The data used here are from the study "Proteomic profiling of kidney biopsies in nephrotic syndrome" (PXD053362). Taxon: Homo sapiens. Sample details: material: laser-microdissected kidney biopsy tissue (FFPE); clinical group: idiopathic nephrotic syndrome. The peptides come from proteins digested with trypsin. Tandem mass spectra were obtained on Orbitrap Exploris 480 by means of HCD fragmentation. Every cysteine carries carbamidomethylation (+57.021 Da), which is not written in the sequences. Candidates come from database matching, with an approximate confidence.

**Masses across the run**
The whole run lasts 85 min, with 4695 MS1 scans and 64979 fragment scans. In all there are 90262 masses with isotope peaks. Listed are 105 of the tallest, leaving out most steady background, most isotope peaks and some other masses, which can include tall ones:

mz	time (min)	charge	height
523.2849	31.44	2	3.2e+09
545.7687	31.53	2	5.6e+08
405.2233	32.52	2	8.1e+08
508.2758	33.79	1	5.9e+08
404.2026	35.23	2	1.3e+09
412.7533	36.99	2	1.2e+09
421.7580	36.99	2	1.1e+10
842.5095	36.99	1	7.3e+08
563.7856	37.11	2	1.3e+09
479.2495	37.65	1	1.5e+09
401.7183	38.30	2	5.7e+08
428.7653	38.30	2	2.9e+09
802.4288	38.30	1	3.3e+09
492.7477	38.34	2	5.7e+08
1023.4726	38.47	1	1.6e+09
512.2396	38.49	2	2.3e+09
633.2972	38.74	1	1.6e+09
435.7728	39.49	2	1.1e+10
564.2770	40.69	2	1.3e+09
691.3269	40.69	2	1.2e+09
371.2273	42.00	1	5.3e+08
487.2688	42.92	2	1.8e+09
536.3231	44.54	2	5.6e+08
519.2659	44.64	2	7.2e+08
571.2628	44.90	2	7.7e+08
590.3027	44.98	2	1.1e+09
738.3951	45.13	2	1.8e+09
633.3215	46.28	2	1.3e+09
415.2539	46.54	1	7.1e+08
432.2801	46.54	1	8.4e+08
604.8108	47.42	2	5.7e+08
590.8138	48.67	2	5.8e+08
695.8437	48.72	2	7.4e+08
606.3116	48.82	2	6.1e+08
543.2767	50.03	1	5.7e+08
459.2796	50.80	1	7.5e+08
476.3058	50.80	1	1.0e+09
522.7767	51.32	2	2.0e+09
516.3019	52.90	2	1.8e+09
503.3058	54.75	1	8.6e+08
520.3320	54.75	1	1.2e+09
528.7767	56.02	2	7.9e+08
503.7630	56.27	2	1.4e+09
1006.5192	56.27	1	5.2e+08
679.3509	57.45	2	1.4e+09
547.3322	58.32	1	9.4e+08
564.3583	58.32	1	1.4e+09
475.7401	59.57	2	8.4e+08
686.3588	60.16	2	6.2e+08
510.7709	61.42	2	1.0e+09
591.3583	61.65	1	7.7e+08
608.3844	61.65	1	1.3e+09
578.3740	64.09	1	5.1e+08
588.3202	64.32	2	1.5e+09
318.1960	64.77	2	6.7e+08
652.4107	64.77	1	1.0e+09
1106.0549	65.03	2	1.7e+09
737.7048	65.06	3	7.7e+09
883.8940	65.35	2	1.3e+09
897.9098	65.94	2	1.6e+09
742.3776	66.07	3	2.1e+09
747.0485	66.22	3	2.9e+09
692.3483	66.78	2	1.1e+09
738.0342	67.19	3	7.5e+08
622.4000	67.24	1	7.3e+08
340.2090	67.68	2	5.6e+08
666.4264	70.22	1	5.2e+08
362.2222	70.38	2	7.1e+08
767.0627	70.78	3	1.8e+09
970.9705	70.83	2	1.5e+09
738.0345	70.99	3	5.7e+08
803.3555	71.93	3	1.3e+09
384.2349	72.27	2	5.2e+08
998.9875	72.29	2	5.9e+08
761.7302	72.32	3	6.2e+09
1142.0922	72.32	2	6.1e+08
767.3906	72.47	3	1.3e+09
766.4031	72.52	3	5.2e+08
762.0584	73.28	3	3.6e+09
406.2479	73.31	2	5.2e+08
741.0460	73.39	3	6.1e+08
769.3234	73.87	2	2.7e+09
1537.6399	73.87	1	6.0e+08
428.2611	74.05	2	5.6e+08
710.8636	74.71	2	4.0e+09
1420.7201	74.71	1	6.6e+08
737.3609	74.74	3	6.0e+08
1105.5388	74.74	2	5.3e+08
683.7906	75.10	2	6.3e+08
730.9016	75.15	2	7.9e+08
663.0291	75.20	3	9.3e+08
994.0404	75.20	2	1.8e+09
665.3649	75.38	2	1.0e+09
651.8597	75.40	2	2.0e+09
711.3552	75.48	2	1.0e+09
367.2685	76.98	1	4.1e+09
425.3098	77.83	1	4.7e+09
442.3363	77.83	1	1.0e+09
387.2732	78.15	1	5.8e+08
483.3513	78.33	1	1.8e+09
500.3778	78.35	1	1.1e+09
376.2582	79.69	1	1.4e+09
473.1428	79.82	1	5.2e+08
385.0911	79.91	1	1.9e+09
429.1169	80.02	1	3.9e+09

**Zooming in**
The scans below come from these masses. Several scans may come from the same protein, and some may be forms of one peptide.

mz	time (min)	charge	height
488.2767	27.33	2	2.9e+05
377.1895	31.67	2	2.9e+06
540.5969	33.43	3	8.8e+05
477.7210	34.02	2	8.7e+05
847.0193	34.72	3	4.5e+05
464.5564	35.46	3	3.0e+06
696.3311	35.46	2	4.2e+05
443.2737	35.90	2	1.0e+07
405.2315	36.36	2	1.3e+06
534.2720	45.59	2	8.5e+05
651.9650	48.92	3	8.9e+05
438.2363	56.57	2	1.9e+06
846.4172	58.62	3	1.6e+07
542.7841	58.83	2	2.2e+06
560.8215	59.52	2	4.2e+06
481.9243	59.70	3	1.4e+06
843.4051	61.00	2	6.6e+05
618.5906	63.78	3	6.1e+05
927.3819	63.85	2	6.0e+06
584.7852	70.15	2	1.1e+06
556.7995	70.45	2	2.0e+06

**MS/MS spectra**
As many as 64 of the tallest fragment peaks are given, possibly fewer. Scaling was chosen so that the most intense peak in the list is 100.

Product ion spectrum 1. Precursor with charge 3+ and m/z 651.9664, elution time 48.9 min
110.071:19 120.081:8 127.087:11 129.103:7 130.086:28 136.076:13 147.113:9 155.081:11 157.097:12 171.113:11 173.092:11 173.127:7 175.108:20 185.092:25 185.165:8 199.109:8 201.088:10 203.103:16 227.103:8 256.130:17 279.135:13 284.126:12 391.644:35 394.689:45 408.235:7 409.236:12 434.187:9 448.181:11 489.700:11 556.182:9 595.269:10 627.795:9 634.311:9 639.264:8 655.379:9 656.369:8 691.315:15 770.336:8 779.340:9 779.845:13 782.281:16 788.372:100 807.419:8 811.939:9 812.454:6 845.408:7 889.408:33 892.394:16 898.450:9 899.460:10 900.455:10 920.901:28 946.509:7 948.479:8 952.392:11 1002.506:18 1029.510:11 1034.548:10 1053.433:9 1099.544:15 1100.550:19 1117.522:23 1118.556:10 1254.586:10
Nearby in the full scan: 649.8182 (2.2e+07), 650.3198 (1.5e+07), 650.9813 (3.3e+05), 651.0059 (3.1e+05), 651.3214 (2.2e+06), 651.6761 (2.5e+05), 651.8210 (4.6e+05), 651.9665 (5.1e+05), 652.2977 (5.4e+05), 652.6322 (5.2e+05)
Fragment matches:
ion	m/z
y6+	691.315
y7+ +P	788.372
y7++	394.689
y8+ +T	889.408
y9+ +I	1002.506
y10+ +D	1117.522
y11+ +H	1254.586
y11++	627.795
y14++ +GDM	779.340
y16++ +PE	892.394
y17++ +G	920.901
b2+ +IG	171.113
b9+	952.392
y14-H2O++	770.336
int(TPG)	256.130
imm. H	110.071
y14++ isotope	779.845
Possible sequences:
- IGPEGDMHDITPGECAVR 0.99
Protein: S-methylmethionine--homocysteine S-methyltransferase BHMT2 (BHMT2, Q9H2M3)

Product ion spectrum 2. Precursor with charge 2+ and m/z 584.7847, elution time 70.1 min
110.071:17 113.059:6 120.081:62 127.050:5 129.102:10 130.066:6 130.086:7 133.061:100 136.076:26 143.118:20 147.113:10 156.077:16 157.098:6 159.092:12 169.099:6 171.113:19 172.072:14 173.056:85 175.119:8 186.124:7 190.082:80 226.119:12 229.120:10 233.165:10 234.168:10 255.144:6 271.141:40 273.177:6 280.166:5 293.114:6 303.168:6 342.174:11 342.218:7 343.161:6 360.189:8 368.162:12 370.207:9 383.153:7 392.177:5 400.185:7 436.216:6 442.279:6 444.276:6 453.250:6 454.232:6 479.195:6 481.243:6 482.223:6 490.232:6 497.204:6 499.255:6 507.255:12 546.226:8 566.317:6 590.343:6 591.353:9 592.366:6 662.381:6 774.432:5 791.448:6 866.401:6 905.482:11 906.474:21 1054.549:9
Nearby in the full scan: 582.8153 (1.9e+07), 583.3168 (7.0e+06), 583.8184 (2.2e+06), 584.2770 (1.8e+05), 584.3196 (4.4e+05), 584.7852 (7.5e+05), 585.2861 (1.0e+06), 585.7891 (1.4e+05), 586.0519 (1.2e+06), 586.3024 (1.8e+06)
Fragment matches:
ion	m/z
y1+ +N	133.061
y2+ +G	190.082
y3+ +L	303.168
y4+ +G	360.189
y5+ +F	507.255
b2+ +VG	157.098
b3+ +N	271.141
b4+ +V	370.207
b5+ +E	499.255
b8+ +YFG	866.401
y2-H2O+	172.072
y2-NH3+	173.056
y4-NH3+	343.161
y5-NH3+	490.232
b5-H2O+	481.243
b5-NH3+	482.223
a2+	129.102
int(GL-CO)	143.118
int(GL)	171.113
int(VE)	229.120
int(EY)	293.114
int(YFG)	368.162
int(GNVE)	400.185
int(EYFG)	497.204
imm. F	120.081
imm. Y	136.076
Possible sequences:
- VGNVEYFGLGN 0.99
Protein: Sodium/potassium-transporting ATPase subunit beta-1 (ATP1B1, P05026)

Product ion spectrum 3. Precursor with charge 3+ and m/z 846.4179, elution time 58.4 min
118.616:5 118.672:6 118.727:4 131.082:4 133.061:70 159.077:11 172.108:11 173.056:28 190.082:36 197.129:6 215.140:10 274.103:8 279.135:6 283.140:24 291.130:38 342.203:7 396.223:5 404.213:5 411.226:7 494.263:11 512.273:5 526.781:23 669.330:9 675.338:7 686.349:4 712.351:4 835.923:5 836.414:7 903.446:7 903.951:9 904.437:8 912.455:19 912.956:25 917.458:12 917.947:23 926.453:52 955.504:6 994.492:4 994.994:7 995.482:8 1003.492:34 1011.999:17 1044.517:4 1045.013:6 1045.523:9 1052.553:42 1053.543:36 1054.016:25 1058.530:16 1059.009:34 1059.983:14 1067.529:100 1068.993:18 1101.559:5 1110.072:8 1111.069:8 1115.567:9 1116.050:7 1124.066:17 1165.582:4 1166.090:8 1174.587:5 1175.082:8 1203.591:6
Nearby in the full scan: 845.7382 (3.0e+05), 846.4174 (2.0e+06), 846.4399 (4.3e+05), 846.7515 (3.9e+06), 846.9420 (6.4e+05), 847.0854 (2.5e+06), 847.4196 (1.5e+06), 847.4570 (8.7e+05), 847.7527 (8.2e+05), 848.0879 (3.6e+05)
Fragment matches: no assignments
Possible sequences: unassigned

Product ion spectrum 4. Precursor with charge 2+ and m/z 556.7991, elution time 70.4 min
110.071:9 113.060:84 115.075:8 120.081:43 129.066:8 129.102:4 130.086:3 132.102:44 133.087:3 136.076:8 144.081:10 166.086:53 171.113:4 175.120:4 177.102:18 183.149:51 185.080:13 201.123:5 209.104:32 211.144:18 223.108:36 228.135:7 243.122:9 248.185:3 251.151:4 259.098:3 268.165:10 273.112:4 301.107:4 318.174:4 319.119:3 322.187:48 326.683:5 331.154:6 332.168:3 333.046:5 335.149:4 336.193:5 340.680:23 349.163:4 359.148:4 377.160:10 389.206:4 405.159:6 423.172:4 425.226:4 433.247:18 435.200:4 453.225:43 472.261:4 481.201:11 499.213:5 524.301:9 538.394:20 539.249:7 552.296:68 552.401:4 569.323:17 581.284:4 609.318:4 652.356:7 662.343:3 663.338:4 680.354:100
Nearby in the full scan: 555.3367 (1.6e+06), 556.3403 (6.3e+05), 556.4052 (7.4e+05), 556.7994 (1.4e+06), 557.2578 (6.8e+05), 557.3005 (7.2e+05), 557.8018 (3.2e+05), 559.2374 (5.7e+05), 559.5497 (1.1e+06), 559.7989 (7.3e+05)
Fragment matches:
ion	m/z
y1+ +F	166.086
y2+ +G	223.108
y3+ +L	336.193
y4+ +P	433.247
b2+ +AH	209.104
b3+ +L	322.187
b4+ +M	453.225
b5+ +V	552.296
b6+ +Q	680.354
b6++	340.680
b7++ +P	389.206
b6-H2O+	662.343
b6-NH3++	332.168
a5+	524.301
a6+	652.356
int(LG)	171.113
int(PL-CO)	183.149
int(PL)	211.144
int(VQ)	228.135
int(HL)	251.151
int(PLG)	268.165
int(LMVQ)	472.261
imm. H	110.071
imm. F	120.081
Possible sequences:
- AHLMVQPLGF 0.99
Protein: S-methylmethionine--homocysteine S-methyltransferase BHMT2 (BHMT2, Q9H2M3)

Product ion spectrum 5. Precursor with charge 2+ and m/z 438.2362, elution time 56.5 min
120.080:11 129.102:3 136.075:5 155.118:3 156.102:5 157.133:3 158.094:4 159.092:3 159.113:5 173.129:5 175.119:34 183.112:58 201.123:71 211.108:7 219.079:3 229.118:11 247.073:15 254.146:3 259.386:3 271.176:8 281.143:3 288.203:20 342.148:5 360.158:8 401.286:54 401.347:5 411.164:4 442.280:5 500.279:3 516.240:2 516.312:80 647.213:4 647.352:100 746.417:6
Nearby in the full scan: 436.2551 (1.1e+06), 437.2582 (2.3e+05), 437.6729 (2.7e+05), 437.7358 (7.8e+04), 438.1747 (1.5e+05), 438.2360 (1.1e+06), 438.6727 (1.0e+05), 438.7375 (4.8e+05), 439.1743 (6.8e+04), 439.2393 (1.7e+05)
Fragment matches:
ion	m/z
y1+ +R	175.119
y2+ +L	288.203
y3+ +L	401.286
y4+ +D	516.312
y5+ +M	647.352
y6+ +V	746.417
b2+ +EV	229.118
b3+ +M	360.158
y1-NH3+	158.094
y2-NH3+	271.176
b2-H2O+	211.108
b3-H2O+	342.148
a2+	201.123
int(MD-CO)	219.079
int(MD)	247.073
Possible sequences:
- EVMDLLR 0.99
Protein: Laminin subunit gamma-1 (LAMC1, P11047)

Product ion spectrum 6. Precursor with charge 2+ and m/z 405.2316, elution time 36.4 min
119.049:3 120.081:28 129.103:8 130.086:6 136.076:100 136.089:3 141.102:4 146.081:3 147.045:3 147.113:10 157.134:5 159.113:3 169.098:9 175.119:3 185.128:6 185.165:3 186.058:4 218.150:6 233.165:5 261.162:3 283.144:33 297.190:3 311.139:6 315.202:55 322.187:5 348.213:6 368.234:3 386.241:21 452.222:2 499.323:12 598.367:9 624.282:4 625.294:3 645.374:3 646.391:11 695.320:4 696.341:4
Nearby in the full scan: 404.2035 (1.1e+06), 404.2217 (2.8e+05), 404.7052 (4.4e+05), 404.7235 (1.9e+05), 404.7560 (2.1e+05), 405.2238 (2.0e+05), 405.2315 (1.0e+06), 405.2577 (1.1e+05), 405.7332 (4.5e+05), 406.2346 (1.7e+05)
Fragment matches:
ion	m/z
y1+ +K	147.113
y2+ +A	218.150
y3+ +P	315.202
y4+ +A	386.241
y5+ +I	499.323
y6+ +F	646.391
b2+ +YF	311.139
y1-H2O+	129.103
y1-NH3+	130.086
y3-H2O+	297.190
a2+	283.144
int(AP-CO)	141.102
int(IA-CO)	157.134
int(AP)	169.098
int(IA)	185.128
int(FI-CO)	233.165
int(FI)	261.162
imm. F	120.081
imm. Y	136.076
Possible sequences:
- YFIAPAK 0.99
Protein: Laminin subunit gamma-1 (LAMC1, P11047)

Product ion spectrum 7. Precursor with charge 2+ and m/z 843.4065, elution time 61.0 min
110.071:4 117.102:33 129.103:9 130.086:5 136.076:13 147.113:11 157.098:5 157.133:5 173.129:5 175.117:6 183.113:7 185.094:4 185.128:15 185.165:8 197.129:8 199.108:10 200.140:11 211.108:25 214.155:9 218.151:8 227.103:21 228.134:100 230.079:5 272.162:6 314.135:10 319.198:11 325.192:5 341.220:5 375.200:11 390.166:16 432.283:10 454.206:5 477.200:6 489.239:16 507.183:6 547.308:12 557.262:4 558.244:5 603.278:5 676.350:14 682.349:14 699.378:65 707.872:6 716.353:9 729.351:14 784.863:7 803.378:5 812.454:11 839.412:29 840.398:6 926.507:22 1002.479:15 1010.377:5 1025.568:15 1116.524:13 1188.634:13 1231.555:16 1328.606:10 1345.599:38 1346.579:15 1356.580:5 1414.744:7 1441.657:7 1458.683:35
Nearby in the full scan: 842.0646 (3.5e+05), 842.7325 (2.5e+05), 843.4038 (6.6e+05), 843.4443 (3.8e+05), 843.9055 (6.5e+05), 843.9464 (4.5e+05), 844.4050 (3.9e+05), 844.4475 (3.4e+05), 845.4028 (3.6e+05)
Fragment matches:
ion	m/z
y1+ +K	147.113
y2+ +A	218.151
y3+ +T	319.198
y4+ +L	432.283
y5+ +D	547.308
y6+ +E	676.350
y7+ +Y	839.412
y8+ +Y	1002.479
y9+ +N	1116.524
y10+ +D	1231.555
y11+ +N	1345.599
y12+ +I	1458.683
b2+ +VQ	228.134
b3+ +I	341.220
y1-H2O+	129.103
y1-NH3+	130.086
y12-NH3+	1441.657
y13-H2O++	784.863
b2-NH3+	211.108
a2+	200.140
int(ND)	230.079
int(NDNY)	507.183
imm. Y	136.076
Possible sequences:
- VQINDNYYEDLTAK 0.99
Protein: NADH dehydrogenase [ubiquinone] flavoprotein 2, mitochondrial (NDUFV2, P19404)

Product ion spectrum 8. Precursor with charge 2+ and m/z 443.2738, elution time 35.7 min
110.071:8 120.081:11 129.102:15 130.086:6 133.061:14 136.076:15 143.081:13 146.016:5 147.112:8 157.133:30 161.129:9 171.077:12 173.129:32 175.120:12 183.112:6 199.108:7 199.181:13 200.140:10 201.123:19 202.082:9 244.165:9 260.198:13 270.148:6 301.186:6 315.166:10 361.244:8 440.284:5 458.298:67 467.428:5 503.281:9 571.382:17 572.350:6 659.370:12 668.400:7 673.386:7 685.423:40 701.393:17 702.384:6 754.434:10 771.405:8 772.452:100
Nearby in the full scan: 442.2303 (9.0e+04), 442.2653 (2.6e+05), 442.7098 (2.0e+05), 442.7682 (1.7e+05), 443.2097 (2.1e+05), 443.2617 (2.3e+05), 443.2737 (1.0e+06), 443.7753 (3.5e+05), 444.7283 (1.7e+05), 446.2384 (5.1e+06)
Fragment matches:
ion	m/z
y1+ +K	147.112
y2+ +I	260.198
y3+ +T	361.244
y4+ +P	458.298
y5+ +I	571.382
y6+ +N	685.423
y7+ +S	772.452
b2+ +LS	201.123
b3+ +N	315.166
y1-H2O+	129.102
y1-NH3+	130.086
y4-H2O+	440.284
y6-NH3+	668.400
b2-H2O+	183.112
a2+	173.129
int(PT)	199.108
int(SN)	202.082
Possible sequences:
- LSNIPTIK 0.99
Protein: Glutathione S-transferase A4 (GSTA4, O15217)

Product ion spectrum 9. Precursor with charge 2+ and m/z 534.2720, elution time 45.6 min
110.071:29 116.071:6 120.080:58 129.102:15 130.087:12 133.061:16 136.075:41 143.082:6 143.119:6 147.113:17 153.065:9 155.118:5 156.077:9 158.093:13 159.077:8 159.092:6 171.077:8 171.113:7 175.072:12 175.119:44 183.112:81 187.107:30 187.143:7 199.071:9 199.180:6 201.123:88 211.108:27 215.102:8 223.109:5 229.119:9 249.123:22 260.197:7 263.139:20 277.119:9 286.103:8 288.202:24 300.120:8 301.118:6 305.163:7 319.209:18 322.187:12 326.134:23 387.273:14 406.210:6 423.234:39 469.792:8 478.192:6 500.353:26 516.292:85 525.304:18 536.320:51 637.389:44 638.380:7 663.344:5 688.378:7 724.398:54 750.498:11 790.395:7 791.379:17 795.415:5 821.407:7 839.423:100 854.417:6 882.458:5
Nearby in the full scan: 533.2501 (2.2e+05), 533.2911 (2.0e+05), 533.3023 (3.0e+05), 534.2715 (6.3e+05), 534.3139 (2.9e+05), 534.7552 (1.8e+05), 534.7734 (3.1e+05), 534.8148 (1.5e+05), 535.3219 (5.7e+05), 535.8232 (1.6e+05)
Fragment matches:
ion	m/z
y1+ +R	175.119
y2+ +F	322.187
y3+ +T	423.234
y4+ +L	536.320
y6+ +ST	724.398
y7+ +D	839.423
b2+ +EV	229.119
y1-NH3+	158.093
y2-NH3+	305.163
y3-NH3+	406.210
y7-H2O+	821.407
b2-H2O+	211.108
b3-H2O+	326.134
a2+	201.123
int(VD-CO)	187.107
int(VD)	215.102
int(TF)	249.123
imm. F	120.080
Possible sequences:
- EVDSTLTFR 0.99
Protein: Succinate dehydrogenase [ubiquinone] iron-sulfur subunit, mitochondrial (SDHB, P21912)

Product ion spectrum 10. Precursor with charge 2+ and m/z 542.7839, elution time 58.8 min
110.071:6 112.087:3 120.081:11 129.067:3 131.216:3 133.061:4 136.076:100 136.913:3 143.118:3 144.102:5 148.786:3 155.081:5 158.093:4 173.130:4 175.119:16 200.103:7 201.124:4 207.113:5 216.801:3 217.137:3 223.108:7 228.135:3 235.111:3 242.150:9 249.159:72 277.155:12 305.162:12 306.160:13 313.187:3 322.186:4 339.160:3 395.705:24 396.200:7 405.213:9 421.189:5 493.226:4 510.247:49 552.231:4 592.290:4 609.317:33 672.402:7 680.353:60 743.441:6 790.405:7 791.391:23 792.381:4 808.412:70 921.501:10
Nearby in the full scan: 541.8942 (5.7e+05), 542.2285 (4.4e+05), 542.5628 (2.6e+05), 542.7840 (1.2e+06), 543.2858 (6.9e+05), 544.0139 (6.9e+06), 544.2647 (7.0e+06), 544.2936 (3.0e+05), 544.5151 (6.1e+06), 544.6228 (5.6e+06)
Fragment matches:
ion	m/z
y1+ +R	175.119
y2+ +F	322.186
y4+ +GM	510.247
y5+ +V	609.317
y5++	305.162
y6+ +A	680.353
y7+ +Q	808.412
y8+ +L	921.501
b2+ +YL	277.155
b3+ +Q	405.213
y1-NH3+	158.093
y4-NH3+	493.226
y5-NH3+	592.290
y7-NH3+	791.391
y7-NH3++	396.200
a2+	249.159
int(QA)	200.103
int(AVG)	228.135
int(LQ)	242.150
int(LQA)	313.187
imm. R-NH3	112.087
imm. F	120.081
imm. Y	136.076
Possible sequences:
- YLQAVGMFR 0.99
Protein: Cytoplasmic aconitate hydratase (ACO1, P21399)

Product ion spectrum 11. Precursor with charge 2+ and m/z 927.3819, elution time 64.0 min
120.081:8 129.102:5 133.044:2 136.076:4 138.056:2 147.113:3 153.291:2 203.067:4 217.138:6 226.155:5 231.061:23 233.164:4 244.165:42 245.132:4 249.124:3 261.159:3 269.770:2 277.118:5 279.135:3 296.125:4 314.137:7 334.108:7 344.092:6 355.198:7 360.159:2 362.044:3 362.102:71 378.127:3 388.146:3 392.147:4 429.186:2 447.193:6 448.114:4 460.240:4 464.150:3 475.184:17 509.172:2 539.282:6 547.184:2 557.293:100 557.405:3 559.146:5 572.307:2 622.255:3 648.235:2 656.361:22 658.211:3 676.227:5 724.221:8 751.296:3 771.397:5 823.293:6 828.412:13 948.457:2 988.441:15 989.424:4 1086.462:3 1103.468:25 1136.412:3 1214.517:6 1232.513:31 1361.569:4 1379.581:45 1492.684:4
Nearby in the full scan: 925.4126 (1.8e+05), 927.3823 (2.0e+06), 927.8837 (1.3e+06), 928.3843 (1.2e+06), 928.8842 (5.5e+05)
Fragment matches:
ion	m/z
y1+ +K	147.113
y2+ +P	244.165
y4+ +SE	460.240
y5+ +P	557.293
y6+ +V	656.361
y8+ +GD	828.412
y9+ +C	988.441
y10+ +D	1103.468
y11+ +E	1232.513
y12+ +F	1379.581
b2+ +DD	231.061
b3+ +M	362.102
b4+ +I	475.184
b5+ +F	622.255
b6+ +E	751.296
y1-H2O+	129.102
y2-H2O+	226.155
y3-H2O+	355.198
y5-H2O+	539.282
y12-H2O+	1361.569
b3-H2O+	344.092
a2+	203.067
a3+	334.108
a4+	447.193
int(MI-CO)	217.138
int(IF-CO)	233.164
int(MI)	245.132
int(FE-CO)	249.124
int(IF)	261.159
int(FE)	277.118
int(PSE-H2O)	296.125
int(PSE)	314.137
int(DMI)	360.159
int(FED)	392.147
int(DCGD)	448.114
imm. F	120.081
imm. C(cam)	133.044
Possible sequences:
- DDMIFEDCGDVPSEPK 0.99
Protein: Sodium/potassium-transporting ATPase subunit beta-1 (ATP1B1, P05026)

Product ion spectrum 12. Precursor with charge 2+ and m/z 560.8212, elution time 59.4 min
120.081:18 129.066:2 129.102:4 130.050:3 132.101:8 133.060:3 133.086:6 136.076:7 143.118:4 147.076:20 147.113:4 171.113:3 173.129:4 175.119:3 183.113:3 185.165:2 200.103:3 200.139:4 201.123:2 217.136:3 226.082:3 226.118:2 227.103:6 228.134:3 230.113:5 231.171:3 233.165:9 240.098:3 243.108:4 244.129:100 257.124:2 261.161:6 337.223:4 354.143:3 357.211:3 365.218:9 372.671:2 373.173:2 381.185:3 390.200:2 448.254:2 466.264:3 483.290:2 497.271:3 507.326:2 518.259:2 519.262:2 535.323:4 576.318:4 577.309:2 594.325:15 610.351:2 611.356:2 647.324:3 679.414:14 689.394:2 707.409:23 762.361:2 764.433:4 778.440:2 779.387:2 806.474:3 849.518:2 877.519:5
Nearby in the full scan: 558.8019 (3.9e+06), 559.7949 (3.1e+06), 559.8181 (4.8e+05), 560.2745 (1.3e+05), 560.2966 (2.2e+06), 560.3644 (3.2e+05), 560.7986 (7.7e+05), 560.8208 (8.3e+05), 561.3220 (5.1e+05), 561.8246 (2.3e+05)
Fragment matches:
ion	m/z
y1+ +Q	147.076
y2+ +P	244.129
y3+ +I	357.211
b2+ +VA	171.113
b4+ +PP	365.218
b6+ +GL	535.323
b8+ +TQ	764.433
b9+ +I	877.519
y1-H2O+	129.066
y1-NH3+	130.050
y2-H2O+	226.118
y2-NH3+	227.103
a2+	143.118
a4+	337.223
a6+	507.326
a9+	849.518
int(TQ)	230.113
int(PPGLT)	466.264
int(PGLTQ)	497.271
int(PPGLTQ)	594.325
int(PGLTQI)	610.351
Possible sequences:
- VAPPGLTQIPQ 0.99
Protein: Sodium/potassium-transporting ATPase subunit beta-1 (ATP1B1, P05026)

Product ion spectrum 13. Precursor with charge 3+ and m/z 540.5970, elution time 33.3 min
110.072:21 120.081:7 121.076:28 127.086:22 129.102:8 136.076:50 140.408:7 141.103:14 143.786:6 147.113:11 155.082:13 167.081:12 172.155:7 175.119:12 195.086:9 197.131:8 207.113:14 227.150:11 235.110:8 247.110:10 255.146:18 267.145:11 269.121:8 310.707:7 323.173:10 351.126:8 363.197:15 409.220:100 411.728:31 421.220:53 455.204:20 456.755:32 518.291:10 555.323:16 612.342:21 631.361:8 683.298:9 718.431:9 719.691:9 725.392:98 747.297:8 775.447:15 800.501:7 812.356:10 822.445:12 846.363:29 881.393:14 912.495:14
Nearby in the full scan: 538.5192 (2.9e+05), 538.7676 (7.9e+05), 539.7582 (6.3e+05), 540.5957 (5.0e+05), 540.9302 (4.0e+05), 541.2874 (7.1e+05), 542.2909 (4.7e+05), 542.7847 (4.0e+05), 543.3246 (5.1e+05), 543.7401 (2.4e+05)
Fragment matches:
ion	m/z
y1+ +R	175.119
y5+	555.323
y6+ +G	612.342
y7+ +P[+15.9949]	725.392
y7++	363.197
y8+ +P	822.445
y8++	411.728
b2+ +GP	155.082
b3+ +N	269.121
a2+	127.086
Possible sequences:
- GPNGEAGSAGPP[+15.9949]GPP[+15.9949]GLR 0.35
Protein: Collagen alpha-2(I) chain (COL1A2, P08123), if the peptide is right

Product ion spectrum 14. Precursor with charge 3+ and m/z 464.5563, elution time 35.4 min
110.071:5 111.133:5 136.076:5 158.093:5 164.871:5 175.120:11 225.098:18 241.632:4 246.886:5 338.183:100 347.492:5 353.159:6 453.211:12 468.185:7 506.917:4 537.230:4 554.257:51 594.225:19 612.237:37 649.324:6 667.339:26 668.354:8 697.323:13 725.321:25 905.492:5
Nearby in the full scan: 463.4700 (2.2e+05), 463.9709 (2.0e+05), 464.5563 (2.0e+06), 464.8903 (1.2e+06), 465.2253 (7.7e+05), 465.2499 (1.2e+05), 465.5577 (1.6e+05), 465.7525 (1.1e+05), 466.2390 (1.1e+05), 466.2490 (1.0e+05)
Fragment matches:
ion	m/z
y1+ +R	175.120
y2+ +Y	338.183
y3+ +D	453.211
y4+ +T	554.257
y5+ +I	667.339
b2+ +SH	225.098
b3+ +Q	353.159
b4+ +D	468.185
b6+ +SG	612.237
b7+ +L	725.321
y1-NH3+	158.093
y4-NH3+	537.230
y5-H2O+	649.324
b6-H2O+	594.225
a7+	697.323
imm. H	110.071
imm. Y	136.076
Possible sequences:
- SHQDSGLITDYR 0.99
Protein: Aromatic-L-amino-acid decarboxylase (DDC, P20711)

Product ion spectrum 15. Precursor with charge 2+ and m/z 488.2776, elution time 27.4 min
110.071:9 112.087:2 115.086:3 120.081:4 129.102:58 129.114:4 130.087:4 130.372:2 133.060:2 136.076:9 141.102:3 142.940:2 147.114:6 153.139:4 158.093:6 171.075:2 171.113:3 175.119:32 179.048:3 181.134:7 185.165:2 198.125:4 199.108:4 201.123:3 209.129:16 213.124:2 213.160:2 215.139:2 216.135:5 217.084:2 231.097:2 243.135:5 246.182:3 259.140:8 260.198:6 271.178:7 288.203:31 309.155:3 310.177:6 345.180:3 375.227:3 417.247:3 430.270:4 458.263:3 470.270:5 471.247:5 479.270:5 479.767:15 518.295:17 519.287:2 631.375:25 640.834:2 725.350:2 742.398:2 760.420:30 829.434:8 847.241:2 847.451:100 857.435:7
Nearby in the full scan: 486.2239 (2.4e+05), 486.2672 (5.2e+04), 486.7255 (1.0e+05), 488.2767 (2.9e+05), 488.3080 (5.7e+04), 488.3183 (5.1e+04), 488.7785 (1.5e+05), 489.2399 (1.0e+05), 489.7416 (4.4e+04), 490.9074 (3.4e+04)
Fragment matches:
ion	m/z
y1+ +K	147.114
y4+ +ENK	518.295
y5+ +L	631.375
y6+ +E	760.420
y7+ +S	847.451
b2+ +KS	216.135
b3+ +E	345.180
b4+ +L	458.263
b7+ +ENK	829.434
y1-H2O+	129.102
y1-NH3+	130.087
b2-H2O+	198.125
b2-NH3+	199.108
a4+	430.270
p-H2O++	479.270
p-NH3++	479.767
int(EL-CO)	215.139
int(SE)	217.084
int(EL)	243.135
Possible sequences:
- KSELENKK 0.50
- KSSNAEVIK 0.10

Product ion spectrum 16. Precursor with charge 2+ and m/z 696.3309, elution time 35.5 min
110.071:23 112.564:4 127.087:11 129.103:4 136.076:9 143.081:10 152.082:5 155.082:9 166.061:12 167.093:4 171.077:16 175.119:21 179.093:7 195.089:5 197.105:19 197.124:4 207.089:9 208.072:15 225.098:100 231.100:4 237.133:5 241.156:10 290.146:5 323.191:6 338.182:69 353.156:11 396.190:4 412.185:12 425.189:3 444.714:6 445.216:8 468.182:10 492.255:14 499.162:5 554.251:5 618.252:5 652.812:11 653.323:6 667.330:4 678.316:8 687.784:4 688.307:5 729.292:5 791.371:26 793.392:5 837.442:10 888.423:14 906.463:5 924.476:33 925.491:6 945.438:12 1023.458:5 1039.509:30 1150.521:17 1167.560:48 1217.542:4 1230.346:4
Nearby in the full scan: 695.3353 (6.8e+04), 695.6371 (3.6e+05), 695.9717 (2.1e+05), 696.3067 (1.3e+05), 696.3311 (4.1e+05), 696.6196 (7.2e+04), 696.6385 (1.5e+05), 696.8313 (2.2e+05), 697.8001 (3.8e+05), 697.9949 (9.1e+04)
Same neutral mass as scan 14, in a different charge state and at about the same time. The peaks in common include that scan's b2+, b3+, b4+, y1+, y2+ and y4+.
Fragment matches:
ion	m/z
y1+ +R	175.119
y2+ +Y	338.182
y4+ +TD	554.251
y7+ +GLI	837.442
y8+ +S	924.476
y9+ +D	1039.509
y10+ +Q	1167.560
y11++ +H	652.812
b2+ +SH	225.098
b3+ +Q	353.156
b4+ +D	468.182
b11+	1217.542
y8-H2O+	906.463
y10-NH3+	1150.521
b2-H2O+	207.089
a2+	197.105
imm. H	110.071
imm. Y	136.076
Possible sequences:
- SHQDSGLITDYR 0.99
Protein: Aromatic-L-amino-acid decarboxylase (DDC, P20711)

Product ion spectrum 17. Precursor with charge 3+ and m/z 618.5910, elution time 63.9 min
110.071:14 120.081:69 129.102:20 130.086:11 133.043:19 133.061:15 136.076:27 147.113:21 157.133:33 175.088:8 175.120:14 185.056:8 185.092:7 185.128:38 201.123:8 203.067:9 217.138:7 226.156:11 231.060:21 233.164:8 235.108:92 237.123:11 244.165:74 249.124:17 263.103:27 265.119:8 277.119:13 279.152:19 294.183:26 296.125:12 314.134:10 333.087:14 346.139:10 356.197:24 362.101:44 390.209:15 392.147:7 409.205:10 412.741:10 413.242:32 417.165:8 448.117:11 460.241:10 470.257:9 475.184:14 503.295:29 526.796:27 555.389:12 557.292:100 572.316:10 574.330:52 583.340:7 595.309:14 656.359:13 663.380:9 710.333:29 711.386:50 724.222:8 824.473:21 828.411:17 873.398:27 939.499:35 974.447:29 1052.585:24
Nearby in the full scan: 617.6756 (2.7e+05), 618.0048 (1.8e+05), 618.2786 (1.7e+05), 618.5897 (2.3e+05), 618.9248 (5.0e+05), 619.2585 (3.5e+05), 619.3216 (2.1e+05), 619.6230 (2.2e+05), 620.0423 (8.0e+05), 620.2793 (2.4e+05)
The same neutral mass as scan 11, at another charge and at about the same time. Recurring here: that scan's b3+, b4+, y1+, y2+, y4+, y5+, y6+ and y8+.
Fragment matches:
ion	m/z
y1+ +K	147.113
y2+ +P	244.165
y4+ +SE	460.241
y5+ +P	557.292
y5++	279.152
y6+ +V	656.359
y8+ +GD	828.411
b2+ +DD	231.060
b3+ +M	362.101
b4+ +I	475.184
y1-H2O+	129.102
y1-NH3+	130.086
y2-H2O+	226.156
a2+	203.067
int(PSE-H2O)	296.125
int(PSE)	314.134
int(DCG)	333.087
int(FED)	392.147
imm. F	120.081
imm. C(cam)	133.043
Possible sequences:
- DDMIFEDCGDVPSEPK 0.99
Protein: Sodium/potassium-transporting ATPase subunit beta-1 (ATP1B1, P05026)
Apparently also in the isolation window: DFTYDSVDFK (2+), giving b2+ 263.103, y2+ 294.183, y3+ 409.205, y5+ 595.309, y6+ 710.333, y7+ 873.398, y8+ 974.447

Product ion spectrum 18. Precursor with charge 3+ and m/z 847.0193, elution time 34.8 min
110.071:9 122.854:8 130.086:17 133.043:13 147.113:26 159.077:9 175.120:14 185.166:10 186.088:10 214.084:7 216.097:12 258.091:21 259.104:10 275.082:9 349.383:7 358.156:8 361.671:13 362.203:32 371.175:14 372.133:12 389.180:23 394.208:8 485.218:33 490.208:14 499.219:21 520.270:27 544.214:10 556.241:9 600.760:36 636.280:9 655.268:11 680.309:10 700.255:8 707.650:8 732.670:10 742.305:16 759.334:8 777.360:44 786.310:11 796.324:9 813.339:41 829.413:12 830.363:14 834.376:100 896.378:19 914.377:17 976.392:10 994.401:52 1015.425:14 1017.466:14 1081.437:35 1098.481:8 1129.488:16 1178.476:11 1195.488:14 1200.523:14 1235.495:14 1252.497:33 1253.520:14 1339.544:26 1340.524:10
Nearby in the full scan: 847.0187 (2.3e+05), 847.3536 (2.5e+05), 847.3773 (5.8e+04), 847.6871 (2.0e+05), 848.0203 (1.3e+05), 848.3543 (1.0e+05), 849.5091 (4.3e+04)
Fragment matches:
ion	m/z
y1+ +K	147.113
y3+ +SQ	362.203
y5+ +GT	520.270
y6+ +C	680.309
y7+ +P	777.360
y7++	389.180
y8+ +G	834.376
y9+ +C	994.401
y10+ +S	1081.437
y11+ +N	1195.488
y12+ +G	1252.497
y13+ +S	1339.544
b3+ +LPC	371.175
b4+ +N	485.218
b6+ +PC	742.305
b7+ +A	813.339
b8+ +T	914.377
b9+ +T	1015.425
b10+ +N	1129.488
b11+ +A	1200.523
y1-NH3+	130.086
y7-H2O+	759.334
y9-H2O+	976.392
y11-NH3+	1178.476
y12-NH3+	1235.495
b7-NH3+	796.324
b8-H2O+	896.378
int(AS)	159.077
int(NA)	186.088
int(TN)	216.097
int(PC)	258.091
int(SGN)	259.104
int(CN)	275.082
int(PCN)	372.133
int(PCNPCA)	700.255
imm. C(cam)	133.043
Possible sequences:
- LPCNPCATTNASGNSCGPCGTSQK 0.98
Protein: Keratin, type I cuticular Ha4 (KRT34, O76011) (or a close relative), a common contaminant

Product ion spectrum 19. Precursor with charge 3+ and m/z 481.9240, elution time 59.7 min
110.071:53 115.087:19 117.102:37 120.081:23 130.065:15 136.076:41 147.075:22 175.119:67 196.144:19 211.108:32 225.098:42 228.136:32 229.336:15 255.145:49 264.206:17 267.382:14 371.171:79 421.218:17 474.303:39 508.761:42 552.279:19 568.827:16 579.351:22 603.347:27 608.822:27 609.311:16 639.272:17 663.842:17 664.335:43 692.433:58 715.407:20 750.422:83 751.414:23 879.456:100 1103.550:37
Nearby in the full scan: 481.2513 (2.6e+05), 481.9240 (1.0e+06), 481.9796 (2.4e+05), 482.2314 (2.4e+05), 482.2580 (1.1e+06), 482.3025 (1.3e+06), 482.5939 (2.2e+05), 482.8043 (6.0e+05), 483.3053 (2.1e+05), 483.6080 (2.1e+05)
Fragment matches:
ion	m/z
y1+ +R	175.119
y4+ +SLV	474.303
y5+ +E	603.347
y6+ +F	750.422
y7+ +E	879.456
y8++ +H	508.761
y9+ +S	1103.550
y9++	552.279
y10++ +L	608.822
b2+ +VQ	228.136
b7++	421.218
y11-H2O++	663.842
y11-NH3++	664.335
b2-NH3+	211.108
int(SH)	225.098
imm. H	110.071
imm. F	120.081
Possible sequences:
- VQLSHEFESLVR 0.99
Protein: Aromatic-L-amino-acid decarboxylase (DDC, P20711)

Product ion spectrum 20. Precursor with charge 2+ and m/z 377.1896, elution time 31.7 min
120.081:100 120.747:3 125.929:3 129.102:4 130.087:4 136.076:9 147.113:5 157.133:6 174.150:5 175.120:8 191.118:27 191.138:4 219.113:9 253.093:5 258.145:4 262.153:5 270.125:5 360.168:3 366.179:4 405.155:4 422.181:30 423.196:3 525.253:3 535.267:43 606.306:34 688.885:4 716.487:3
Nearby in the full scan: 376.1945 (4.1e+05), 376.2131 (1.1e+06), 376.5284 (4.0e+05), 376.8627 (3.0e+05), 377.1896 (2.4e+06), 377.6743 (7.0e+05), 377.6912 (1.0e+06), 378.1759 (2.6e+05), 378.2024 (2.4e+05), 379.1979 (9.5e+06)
Fragment matches:
ion	m/z
y1+ +R	175.120
y2+ +S	262.153
y5+ +AAM	535.267
y6+ +A	606.306
b2+ +FA	219.113
a2+	191.118
imm. F	120.081
Possible sequences:
- FAAAMSR 0.90
Protein: Apolipoprotein B-100 (APOB, P04114)

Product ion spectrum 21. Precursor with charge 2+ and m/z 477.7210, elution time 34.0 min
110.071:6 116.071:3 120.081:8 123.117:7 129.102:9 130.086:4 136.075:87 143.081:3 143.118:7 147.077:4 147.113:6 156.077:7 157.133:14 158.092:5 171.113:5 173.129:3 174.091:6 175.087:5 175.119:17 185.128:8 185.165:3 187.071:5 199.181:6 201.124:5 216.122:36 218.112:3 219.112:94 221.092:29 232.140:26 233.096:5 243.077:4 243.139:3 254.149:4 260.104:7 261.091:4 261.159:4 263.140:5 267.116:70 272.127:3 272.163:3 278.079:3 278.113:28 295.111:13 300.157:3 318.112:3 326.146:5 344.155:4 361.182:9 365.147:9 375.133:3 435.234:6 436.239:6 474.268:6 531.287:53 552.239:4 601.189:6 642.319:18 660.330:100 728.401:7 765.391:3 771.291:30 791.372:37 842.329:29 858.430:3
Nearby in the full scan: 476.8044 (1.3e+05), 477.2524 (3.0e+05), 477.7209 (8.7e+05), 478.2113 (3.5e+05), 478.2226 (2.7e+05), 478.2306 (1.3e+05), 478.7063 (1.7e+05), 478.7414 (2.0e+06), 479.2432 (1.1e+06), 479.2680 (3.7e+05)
Fragment matches:
ion	m/z
y1+ +R	175.119
y2+ +G	232.140
y3+ +E	361.182
y4+ +I	474.268
y5+ +G	531.287
y6+ +E	660.330
y7+ +M	791.372
b2+ +YM	295.111
y1-NH3+	158.092
y3-NH3+	344.155
y6-H2O+	642.319
a2+	267.116
int(GI-CO)	143.118
int(GI)	171.113
int(EG)	187.071
int(ME-CO)	233.096
int(ME-H2O)	243.077
int(ME)	261.091
int(EGI)	300.157
int(MEG)	318.112
imm. Y	136.075
Possible sequences:
- YMEGIEGR 0.99
Protein: Aromatic-L-amino-acid decarboxylase (DDC, P20711)

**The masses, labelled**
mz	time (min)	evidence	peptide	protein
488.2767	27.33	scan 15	KSELENKK (only a guess)	-
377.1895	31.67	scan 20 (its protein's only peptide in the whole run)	FAAAMSR	APOB (rests on one peptide)
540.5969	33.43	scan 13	GPNGEAGSAGPP[+15.9949]GPP[+15.9949]GLR (only a guess)	COL1A2, if the peptide is right
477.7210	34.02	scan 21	YMEGIEGR	DDC
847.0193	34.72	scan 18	LPCNPCATTNASGNSCGPCGTSQK	KRT34 (or a close relative), a contaminant
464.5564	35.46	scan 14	SHQDSGLITDYR	DDC
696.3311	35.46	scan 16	SHQDSGLITDYR	DDC
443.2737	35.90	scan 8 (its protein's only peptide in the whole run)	LSNIPTIK	GSTA4 (rests on one peptide)
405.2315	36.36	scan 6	YFIAPAK	LAMC1
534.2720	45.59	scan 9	EVDSTLTFR	SDHB
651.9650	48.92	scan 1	IGPEGDMHDITPGECAVR	BHMT2
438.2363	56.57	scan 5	EVMDLLR	LAMC1
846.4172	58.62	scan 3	unknown	-
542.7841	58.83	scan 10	YLQAVGMFR	ACO1
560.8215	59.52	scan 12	VAPPGLTQIPQ	ATP1B1
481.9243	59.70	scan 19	VQLSHEFESLVR	DDC
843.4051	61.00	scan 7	VQINDNYYEDLTAK	NDUFV2
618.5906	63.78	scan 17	DDMIFEDCGDVPSEPK	ATP1B1
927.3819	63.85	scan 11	DDMIFEDCGDVPSEPK	ATP1B1
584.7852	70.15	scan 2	VGNVEYFGLGN	ATP1B1
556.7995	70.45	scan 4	AHLMVQPLGF	BHMT2

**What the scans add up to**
- Scans 1 and 4: 2 peptides of S-methylmethionine--homocysteine S-methyltransferase BHMT2 (BHMT2, Q9H2M3). These scans cover residues 178-195 and 233-242 of its 363 residues.
- Scans 2, 11, 12 and 17: 3 peptides of Sodium/potassium-transporting ATPase subunit beta-1 (ATP1B1, P05026). These scans cover residues 72-82, 119-134 and 224-234 of its 303 residues.
- Scans 5 and 6: 2 peptides of Laminin subunit gamma-1 (LAMC1, P11047). These scans cover residues 558-564 and 1081-1087 of its 1609 residues.
- Scans 14, 16, 19 and 21: 3 peptides of Aromatic-L-amino-acid decarboxylase (DDC, P20711). These scans cover residues 20-27, 336-347 and 382-393 of its 480 residues.